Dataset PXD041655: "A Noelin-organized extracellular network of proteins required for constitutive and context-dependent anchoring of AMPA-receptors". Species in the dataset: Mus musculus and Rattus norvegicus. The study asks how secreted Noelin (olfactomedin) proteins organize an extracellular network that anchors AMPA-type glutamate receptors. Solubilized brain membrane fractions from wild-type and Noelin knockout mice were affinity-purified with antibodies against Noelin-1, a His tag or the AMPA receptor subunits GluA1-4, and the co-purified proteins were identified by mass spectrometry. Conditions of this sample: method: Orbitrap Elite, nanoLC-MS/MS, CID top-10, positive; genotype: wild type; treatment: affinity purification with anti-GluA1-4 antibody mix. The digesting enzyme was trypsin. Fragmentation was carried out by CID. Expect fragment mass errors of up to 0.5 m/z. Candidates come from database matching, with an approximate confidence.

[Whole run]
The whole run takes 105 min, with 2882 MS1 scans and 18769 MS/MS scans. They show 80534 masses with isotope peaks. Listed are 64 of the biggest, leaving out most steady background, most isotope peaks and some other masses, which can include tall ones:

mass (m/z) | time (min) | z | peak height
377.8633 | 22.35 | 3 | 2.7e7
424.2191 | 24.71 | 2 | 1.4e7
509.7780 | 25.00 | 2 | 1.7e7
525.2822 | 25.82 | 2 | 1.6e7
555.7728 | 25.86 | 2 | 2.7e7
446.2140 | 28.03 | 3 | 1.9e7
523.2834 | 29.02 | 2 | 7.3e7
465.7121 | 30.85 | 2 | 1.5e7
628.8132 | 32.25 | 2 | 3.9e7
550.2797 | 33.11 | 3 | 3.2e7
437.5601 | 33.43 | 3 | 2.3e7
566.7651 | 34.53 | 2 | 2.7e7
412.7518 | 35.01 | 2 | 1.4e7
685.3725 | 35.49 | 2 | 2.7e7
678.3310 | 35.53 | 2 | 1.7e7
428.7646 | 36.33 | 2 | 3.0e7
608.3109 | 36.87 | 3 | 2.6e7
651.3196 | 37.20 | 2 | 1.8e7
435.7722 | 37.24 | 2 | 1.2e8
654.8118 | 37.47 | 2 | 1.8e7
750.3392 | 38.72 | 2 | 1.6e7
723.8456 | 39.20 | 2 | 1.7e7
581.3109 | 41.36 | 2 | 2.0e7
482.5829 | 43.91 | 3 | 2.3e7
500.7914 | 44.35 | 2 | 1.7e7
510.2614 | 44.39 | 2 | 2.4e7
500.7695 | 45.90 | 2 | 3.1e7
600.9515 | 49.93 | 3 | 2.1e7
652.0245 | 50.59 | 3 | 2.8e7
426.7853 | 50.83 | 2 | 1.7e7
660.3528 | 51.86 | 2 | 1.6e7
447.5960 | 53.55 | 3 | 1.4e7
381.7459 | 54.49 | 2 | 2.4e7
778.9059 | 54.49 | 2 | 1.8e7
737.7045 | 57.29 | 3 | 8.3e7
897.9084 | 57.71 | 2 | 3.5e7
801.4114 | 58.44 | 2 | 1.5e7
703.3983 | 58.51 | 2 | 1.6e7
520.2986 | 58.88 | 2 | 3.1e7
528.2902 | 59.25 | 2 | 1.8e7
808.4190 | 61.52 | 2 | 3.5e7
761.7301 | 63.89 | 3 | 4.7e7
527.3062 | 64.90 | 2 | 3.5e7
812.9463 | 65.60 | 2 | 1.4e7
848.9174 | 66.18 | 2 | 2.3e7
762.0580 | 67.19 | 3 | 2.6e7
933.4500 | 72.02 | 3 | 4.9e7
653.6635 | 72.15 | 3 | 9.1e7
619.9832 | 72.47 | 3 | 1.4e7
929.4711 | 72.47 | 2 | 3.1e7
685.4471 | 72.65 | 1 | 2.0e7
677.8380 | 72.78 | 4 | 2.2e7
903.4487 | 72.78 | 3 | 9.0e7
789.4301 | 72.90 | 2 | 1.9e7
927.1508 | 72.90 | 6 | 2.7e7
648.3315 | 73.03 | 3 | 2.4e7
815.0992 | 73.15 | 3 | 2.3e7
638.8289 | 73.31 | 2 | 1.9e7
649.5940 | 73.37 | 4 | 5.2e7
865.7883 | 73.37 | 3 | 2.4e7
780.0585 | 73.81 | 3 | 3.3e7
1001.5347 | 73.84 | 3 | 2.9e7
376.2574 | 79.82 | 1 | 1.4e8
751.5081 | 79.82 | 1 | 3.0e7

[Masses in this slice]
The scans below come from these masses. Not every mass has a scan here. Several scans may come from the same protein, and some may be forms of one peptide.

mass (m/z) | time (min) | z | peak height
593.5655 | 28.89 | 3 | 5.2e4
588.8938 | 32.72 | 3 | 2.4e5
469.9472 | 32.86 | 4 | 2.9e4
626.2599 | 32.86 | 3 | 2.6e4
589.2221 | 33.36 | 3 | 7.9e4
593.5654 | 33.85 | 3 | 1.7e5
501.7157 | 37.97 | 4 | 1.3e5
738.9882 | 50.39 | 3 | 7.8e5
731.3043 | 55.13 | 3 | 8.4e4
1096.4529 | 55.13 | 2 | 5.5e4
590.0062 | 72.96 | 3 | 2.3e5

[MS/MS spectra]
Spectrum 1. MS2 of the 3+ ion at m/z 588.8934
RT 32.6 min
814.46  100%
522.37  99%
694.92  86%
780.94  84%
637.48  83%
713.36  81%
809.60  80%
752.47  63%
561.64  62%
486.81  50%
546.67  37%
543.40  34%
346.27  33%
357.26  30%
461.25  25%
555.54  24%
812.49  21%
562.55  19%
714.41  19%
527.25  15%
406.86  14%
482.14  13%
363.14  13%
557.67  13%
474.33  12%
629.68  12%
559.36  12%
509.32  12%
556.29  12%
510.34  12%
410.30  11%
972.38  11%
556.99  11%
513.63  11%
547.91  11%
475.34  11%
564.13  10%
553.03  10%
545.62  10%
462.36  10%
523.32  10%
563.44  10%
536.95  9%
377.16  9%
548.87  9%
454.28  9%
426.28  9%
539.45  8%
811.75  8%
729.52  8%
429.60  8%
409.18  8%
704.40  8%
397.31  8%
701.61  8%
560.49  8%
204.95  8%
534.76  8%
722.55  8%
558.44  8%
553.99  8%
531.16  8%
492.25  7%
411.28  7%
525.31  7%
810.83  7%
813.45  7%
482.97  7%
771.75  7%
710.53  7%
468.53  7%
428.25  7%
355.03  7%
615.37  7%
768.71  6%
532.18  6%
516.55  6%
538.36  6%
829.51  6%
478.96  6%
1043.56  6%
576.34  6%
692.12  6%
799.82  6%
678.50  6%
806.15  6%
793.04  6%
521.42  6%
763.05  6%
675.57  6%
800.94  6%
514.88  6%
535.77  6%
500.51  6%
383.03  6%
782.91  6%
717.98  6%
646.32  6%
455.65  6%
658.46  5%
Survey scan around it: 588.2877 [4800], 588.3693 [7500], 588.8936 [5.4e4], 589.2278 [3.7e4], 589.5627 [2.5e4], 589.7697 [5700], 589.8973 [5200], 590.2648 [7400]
First choice: M[+15.9949]GGDDVMAC[+57.0215]VHDDNGR
Match probability: 99%
Alternatives: -
Source protein: DOMON domain-containing protein FRRS1L (Frrs1l, B1AXV0)
Annotation: 346.27 y3 +NGR; 461.25 y4 +D; 576.34 y5 +D; 713.36 y6 +H; 357.26 y6++; 812.49 y7 +V; 406.86 y7++; 972.38 y8 +C[+57.0215]; 486.81 y8++; 1043.56 y9 +A; 522.37 y9++; 637.48 y11++ +VM; 694.92 y12++ +D; 752.47 y13++ +D; 780.94 y14++ +G; 809.60 y15++ +G; 377.16 b4; 492.25 b5 +D; 397.31 b8++ +VMA; 710.53 b13++; 559.36 y5-NH3; 704.40 b7-H2O; 462.36 y4 isotope; 714.41 y6 isotope; 813.45 y7 isotope

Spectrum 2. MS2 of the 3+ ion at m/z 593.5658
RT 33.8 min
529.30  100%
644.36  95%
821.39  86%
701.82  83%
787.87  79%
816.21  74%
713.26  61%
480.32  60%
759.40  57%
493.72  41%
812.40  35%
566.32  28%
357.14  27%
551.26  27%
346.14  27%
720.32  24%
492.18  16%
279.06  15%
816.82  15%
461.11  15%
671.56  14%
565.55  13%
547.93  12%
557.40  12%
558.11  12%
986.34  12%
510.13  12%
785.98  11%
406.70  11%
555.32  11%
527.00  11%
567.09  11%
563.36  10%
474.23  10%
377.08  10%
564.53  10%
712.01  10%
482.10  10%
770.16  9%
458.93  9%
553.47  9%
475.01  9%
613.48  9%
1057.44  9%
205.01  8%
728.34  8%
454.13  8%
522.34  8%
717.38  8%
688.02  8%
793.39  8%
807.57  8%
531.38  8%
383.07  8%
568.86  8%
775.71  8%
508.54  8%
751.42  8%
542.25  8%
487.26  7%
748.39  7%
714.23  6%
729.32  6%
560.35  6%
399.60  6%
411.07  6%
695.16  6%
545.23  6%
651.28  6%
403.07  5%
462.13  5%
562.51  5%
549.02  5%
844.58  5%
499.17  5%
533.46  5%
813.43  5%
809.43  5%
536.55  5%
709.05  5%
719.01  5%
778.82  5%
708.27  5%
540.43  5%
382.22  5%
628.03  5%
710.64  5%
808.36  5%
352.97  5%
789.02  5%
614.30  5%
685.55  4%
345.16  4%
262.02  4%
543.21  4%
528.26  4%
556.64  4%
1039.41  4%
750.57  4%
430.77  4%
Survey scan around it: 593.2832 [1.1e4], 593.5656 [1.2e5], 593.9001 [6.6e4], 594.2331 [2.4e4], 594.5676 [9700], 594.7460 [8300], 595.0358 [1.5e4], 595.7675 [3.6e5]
Relative to scan 1, the neutral mass is about 14.02 Da heavier. The peaks in common include scan 1's b4, b5, y3, y4, y6, y6++, y7 and y7++. Moved by the same mass, divided by the ion's charge: scan 1's b13++ to 717.38, y8 to 986.34, y8++ to 493.72, y9 to 1057.44, y9++ to 529.30.
First choice: M[+15.9949]GGDDVMAC[+71.0371]VHDDNGR
Match probability: 90%
Alternatives: -
Source protein: DOMON domain-containing protein FRRS1L (Frrs1l, B1AXV0)
Annotation: 346.14 y3 +NGR; 461.11 y4 +D; 713.26 y6 +HD; 357.14 y6++; 812.40 y7 +V; 406.70 y7++; 986.34 y8 +C[+71.0371]; 493.72 y8++; 1057.44 y9 +A; 529.30 y9++; 644.36 y11++ +VM; 701.82 y12++ +D; 759.40 y13++ +D; 787.87 y14++ +G; 816.21 y15++ +G; 205.01 b2 +M[+15.9949]G; 262.02 b3 +G; 377.08 b4 +D; 492.18 b5 +D; 793.39 b8 +VMA; 717.38 b13++; 558.11 y5-H2O; 462.13 y4 isotope; 714.23 y6 isotope; 813.43 y7 isotope

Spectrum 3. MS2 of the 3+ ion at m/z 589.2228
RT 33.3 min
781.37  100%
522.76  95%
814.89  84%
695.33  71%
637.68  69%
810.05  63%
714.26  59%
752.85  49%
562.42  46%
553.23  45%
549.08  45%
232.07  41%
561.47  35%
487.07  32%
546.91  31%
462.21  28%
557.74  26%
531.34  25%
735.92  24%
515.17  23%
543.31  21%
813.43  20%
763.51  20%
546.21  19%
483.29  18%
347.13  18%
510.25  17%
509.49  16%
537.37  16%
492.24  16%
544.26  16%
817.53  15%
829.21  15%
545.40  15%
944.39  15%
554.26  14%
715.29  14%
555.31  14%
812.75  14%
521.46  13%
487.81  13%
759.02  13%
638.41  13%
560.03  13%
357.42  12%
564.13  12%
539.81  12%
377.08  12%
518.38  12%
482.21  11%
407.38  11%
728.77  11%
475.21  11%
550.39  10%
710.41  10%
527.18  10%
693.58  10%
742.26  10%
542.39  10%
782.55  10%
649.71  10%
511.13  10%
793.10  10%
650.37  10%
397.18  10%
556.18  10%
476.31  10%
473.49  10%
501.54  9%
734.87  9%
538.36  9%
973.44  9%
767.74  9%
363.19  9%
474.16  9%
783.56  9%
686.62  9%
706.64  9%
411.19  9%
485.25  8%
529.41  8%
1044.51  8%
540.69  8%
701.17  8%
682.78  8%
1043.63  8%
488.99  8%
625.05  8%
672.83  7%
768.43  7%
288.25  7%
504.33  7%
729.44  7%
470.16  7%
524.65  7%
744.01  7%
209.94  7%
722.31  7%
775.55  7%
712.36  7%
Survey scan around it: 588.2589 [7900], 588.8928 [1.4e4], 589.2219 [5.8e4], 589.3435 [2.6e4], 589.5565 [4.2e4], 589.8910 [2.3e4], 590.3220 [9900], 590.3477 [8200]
Relative to scan 1, this peptide measures about 0.99 Da heavier. The peaks in common include scan 1's b13++, y8++, y9++, y11++, y12++, y13++, y14++ and y15++.
First choice: M[+15.9949]GGDDVMAC[+57.0215]VHDDN[+0.9840]GR
Match probability: 99%
Alternatives: -
Source protein: DOMON domain-containing protein FRRS1L (Frrs1l, B1AXV0)
Annotation: 232.07 y2 +GR; 347.13 y3 +N[+0.9840]; 462.21 y4 +D; 714.26 y6 +HD; 813.43 y7 +V; 973.44 y8 +C[+57.0215]; 487.07 y8++; 1044.51 y9 +A; 522.76 y9++; 637.68 y11++ +VM; 695.33 y12++ +D; 752.85 y13++ +D; 781.37 y14++ +G; 810.05 y15++ +G; 377.08 b4; 492.24 b5 +D; 722.31 b7 +VM; 397.18 b8++ +A; 710.41 b13++; 767.74 b14++ +N[+0.9840]; 744.01 y13-H2O++; 474.16 b5-H2O; 715.29 y6 isotope

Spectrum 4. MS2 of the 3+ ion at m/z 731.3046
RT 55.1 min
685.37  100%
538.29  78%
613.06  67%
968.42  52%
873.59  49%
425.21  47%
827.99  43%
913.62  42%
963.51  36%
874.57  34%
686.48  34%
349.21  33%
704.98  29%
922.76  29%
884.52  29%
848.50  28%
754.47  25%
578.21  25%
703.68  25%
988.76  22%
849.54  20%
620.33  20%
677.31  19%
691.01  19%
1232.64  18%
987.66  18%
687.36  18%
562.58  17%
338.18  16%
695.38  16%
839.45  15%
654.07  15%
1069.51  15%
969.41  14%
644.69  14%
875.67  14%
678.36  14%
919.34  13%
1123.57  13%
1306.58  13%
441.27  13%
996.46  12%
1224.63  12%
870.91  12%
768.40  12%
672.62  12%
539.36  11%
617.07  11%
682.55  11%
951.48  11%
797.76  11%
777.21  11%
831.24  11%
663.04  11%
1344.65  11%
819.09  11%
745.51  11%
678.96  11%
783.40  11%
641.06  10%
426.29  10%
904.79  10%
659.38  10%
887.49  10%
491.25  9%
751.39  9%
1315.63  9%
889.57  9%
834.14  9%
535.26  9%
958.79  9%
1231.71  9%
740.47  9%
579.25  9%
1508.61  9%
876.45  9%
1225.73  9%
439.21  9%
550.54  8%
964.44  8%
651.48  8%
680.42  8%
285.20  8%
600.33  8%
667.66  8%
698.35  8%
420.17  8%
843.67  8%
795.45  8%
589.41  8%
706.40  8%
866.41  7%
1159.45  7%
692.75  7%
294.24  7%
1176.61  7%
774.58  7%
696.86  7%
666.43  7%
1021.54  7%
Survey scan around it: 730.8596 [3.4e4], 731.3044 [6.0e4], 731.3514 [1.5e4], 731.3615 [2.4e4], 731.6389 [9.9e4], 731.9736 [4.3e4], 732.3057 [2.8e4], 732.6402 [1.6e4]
First choice: YGKPGC[+47.9847]NAETC[+57.0215]DYFLSYR
Match probability: 85%
Alternatives: something unlisted (confidence 15%)
Source protein: DOMON domain-containing protein FRRS1L (Frrs1l, B1AXV0)
Annotation: 338.18 y2 +YR; 425.21 y3 +S; 538.29 y4 +L; 685.37 y5 +F; 848.50 y6 +Y; 963.51 y7 +D; 1123.57 y8 +C[+57.0215]; 1224.63 y9 +T; 613.06 y9++; 873.59 y14++; 349.21 b3 +YGK; 768.40 b7; 839.45 b8 +A; 420.17 b8++; 968.42 b9 +E; 1069.51 b10 +T; 535.26 b10++; 1344.65 b12 +C[+57.0215]D; 754.47 b13++ +Y; 827.99 b14++ +F; 884.52 b15++ +L; 913.62 y15-H2O++; 677.31 y10++ or y17+++; 426.29 y3 isotope; 539.36 y4 isotope; 686.48 y5 isotope; 964.44 y7 isotope; 969.41 b9 isotope; 1225.73 y9 isotope

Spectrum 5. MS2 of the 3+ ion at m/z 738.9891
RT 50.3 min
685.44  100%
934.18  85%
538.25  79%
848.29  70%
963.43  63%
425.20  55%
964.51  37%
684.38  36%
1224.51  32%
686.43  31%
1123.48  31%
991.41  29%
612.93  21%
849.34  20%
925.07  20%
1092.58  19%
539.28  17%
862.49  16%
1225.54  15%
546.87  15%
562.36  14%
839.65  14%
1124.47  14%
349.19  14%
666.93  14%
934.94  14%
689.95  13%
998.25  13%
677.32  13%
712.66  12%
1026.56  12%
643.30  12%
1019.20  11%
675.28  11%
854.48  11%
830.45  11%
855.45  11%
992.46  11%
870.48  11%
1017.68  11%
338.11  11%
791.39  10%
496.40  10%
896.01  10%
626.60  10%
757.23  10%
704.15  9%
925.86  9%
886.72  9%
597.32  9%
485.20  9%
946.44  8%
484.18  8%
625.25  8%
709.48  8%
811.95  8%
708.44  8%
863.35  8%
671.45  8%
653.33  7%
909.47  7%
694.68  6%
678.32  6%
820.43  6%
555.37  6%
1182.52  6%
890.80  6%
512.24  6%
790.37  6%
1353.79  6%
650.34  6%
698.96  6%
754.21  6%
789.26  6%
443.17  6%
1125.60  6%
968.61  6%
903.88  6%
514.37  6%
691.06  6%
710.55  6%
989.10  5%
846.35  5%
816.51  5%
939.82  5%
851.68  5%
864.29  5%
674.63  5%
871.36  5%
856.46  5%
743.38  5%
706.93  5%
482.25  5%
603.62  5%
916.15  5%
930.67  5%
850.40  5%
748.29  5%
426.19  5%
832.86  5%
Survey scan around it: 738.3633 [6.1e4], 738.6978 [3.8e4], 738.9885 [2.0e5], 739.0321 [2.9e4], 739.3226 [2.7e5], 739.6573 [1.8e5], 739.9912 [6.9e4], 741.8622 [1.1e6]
Relative to scan 4, this peptide measures about 23.05 Da heavier. Recurring here: scan 4's y3, y4, y5, y6, y7, y8, y9 and y9++. Shifted by that mass, divided by the ion's charge: scan 4's b7 to 791.39, b8 to 862.49, b9 to 991.41, b10 to 1092.58, b10++ to 546.87.
First choice: YGKPGC[+71.0371]NAETC[+57.0215]DYFLSYR
Match probability: 70%
Alternatives: something unlisted (confidence 30%)
Source protein: DOMON domain-containing protein FRRS1L (Frrs1l, B1AXV0), if the peptide is right
Annotation: 338.11 y2 +YR; 425.20 y3 +S; 538.25 y4 +L; 685.44 y5 +F; 848.29 y6 +Y; 963.43 y7 +D; 482.25 y7++; 1123.48 y8 +C[+57.0215]; 562.36 y8++; 1224.51 y9 +T; 612.93 y9++; 712.66 y11++ +AE; 934.18 y15++; 998.25 y16++ +K; 1026.56 y17++ +G; 349.19 b3 +YGK; 791.39 b7; 862.49 b8 +A; 991.41 b9 +E; 496.40 b9++; 1092.58 b10 +T; 546.87 b10++; 626.60 b11++ +C[+57.0215]; 684.38 b12++ +D; 839.65 b14++ +YF; 896.01 b15++ +L; 946.44 y7-NH3; 925.07 y15-H2O++; 485.20 b5-H2O; 675.28 b12-H2O++; 677.32 b6 or y10++; 830.45 y6-H2O or b14-H2O++; 426.19 y3 isotope; 539.28 y4 isotope; 686.43 y5 isotope; 849.34 y6 isotope; 863.35 b8 isotope; 964.51 y7 isotope; 992.46 b9 isotope; 1124.47 y8 isotope; 1225.54 y9 isotope

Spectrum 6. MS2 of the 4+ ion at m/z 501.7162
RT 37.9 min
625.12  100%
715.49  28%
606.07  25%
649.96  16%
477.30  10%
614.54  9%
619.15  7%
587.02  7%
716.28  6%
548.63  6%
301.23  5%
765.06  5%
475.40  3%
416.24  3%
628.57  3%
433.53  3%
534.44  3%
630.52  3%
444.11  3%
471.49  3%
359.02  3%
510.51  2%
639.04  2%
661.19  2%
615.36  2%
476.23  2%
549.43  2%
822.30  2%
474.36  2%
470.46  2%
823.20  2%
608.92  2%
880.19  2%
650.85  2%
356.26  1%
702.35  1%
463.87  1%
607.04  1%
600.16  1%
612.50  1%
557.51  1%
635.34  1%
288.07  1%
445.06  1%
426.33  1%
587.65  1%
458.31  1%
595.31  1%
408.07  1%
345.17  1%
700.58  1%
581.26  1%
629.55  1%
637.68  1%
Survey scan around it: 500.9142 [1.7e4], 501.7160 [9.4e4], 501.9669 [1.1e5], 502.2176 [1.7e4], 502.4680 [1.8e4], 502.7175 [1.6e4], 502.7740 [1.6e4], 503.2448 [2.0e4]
First choice: MGGDDVMAC[+57.0215]VHDDNGRVR
Match probability: 99%
Alternatives: -
Source protein: DOMON domain-containing protein FRRS1L (Frrs1l, B1AXV0)
Annotation: 301.23 y5++; 416.24 y7++ +DD; 534.44 y9++ +VH; 614.54 y10++ +C[+57.0215]; 649.96 y11++ +A; 715.49 y12++ +M; 477.30 y12+++; 765.06 y13++ +V; 625.12 y17+++; 606.07 y16+++ or y10-NH3++

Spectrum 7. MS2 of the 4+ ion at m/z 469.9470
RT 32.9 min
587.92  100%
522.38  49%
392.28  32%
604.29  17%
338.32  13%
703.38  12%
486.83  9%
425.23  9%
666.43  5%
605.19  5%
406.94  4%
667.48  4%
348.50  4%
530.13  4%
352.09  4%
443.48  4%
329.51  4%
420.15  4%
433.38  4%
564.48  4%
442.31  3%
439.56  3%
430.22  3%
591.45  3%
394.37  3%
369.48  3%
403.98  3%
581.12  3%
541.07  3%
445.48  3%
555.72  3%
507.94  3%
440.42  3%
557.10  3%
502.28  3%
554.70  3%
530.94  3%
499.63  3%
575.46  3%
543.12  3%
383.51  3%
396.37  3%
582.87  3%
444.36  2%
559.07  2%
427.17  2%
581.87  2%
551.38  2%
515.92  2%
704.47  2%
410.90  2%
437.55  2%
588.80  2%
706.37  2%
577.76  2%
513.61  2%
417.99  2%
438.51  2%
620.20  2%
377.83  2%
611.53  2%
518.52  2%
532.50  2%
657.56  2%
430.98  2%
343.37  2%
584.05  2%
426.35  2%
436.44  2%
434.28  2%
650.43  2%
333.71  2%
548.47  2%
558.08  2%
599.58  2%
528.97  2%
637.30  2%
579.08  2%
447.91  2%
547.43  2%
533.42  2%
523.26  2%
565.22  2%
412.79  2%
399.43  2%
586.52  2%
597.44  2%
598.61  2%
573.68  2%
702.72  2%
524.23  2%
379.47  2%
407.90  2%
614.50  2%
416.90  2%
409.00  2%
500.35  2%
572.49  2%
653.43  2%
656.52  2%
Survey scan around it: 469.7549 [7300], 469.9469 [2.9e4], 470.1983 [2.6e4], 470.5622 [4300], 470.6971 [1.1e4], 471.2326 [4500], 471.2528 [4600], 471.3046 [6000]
Compared with scan 1, this peptide measures about 112.10 Da heavier. The peaks in common include scan 1's y8++ and y9++. Shifted by that mass: that scan's b5 to 604.29 (b6 here).
First choice: KMGGDDVMAC[+57.0215]VHDDNGR
Match probability: 90%
Alternatives: -
Source protein: DOMON domain-containing protein FRRS1L (Frrs1l, B1AXV0)
Annotation: 486.83 y8++; 522.38 y9++ +A; 587.92 y10++ +M; 392.28 y10+++; 425.23 y11+++ +V; 604.29 b6; 703.38 b7 +V; 605.19 b6 isotope; 704.47 b7 isotope

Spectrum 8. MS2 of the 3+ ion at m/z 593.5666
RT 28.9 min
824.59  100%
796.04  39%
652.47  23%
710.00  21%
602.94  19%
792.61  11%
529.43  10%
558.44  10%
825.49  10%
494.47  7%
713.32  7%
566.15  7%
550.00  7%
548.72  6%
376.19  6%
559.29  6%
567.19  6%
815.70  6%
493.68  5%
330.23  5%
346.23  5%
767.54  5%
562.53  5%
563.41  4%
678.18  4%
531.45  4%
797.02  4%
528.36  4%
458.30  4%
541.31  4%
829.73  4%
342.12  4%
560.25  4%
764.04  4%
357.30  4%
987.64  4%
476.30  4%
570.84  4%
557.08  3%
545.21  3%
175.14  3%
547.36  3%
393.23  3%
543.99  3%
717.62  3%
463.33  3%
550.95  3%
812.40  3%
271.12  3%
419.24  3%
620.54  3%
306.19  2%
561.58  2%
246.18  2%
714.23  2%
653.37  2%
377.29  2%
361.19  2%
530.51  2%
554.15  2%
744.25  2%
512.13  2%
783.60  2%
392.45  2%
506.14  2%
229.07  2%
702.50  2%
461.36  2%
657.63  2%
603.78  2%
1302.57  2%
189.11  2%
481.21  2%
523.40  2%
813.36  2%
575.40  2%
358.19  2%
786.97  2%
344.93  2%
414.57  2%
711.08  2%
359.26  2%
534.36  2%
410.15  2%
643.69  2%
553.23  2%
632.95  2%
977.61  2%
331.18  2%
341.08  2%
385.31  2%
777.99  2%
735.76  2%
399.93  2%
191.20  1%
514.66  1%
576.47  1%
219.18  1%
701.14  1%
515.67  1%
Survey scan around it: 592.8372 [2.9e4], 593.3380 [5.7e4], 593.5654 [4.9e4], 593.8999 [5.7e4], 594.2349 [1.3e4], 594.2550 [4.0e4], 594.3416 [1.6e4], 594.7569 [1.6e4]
The same precursor as scan 2, but 5 min earlier. A modification may sit on another residue here, which would move the fragments between the two sites. Shared peaks include that scan's y3, y6, y7, y8++ and y9++.
First choice: MGGDDVM[+15.9949]AC[+71.0371]VHDDNGR
Match probability: 90%
Alternatives: -
Source protein: DOMON domain-containing protein FRRS1L (Frrs1l, B1AXV0)
Annotation: 175.14 y1 +R; 346.23 y3 +NG; 713.32 y6 +HDD; 812.40 y7 +V; 493.68 y8++ +C[+71.0371]; 529.43 y9++ +A; 602.94 y10++ +M[+15.9949]; 652.47 y11++ +V; 710.00 y12++ +D; 767.54 y13++ +D; 796.04 y14++ +G; 824.59 y15++ +G; 246.18 b3 +MGG; 361.19 b4 +D; 714.23 y6 isotope; 813.36 y7 isotope

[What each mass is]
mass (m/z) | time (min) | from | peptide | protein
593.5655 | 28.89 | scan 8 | MGGDDVM[+15.9949]AC[+71.0371]VHDDNGR | Frrs1l
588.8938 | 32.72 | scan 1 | M[+15.9949]GGDDVMAC[+57.0215]VHDDNGR | Frrs1l
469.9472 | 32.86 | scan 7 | KMGGDDVMAC[+57.0215]VHDDNGR | Frrs1l
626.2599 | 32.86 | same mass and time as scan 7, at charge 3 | KMGGDDVMAC[+57.0215]VHDDNGR | Frrs1l
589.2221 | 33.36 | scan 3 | M[+15.9949]GGDDVMAC[+57.0215]VHDDN[+0.9840]GR | Frrs1l
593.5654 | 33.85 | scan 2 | M[+15.9949]GGDDVMAC[+71.0371]VHDDNGR | Frrs1l
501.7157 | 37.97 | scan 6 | MGGDDVMAC[+57.0215]VHDDNGRVR | Frrs1l
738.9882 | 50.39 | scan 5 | YGKPGC[+71.0371]NAETC[+57.0215]DYFLSYR (uncertain) | Frrs1l, if the peptide is right
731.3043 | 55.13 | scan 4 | YGKPGC[+47.9847]NAETC[+57.0215]DYFLSYR | Frrs1l
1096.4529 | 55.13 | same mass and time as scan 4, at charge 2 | YGKPGC[+47.9847]NAETC[+57.0215]DYFLSYR | Frrs1l
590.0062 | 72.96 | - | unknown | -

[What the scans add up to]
- Scans 1, 2, 3, 4, 6, 7 and 8: 4 peptides of DOMON domain-containing protein FRRS1L (Frrs1l, B1AXV0). These scans cover residues 109-126 and 153-171 of its 293 residues. Scan 5 may belong here too.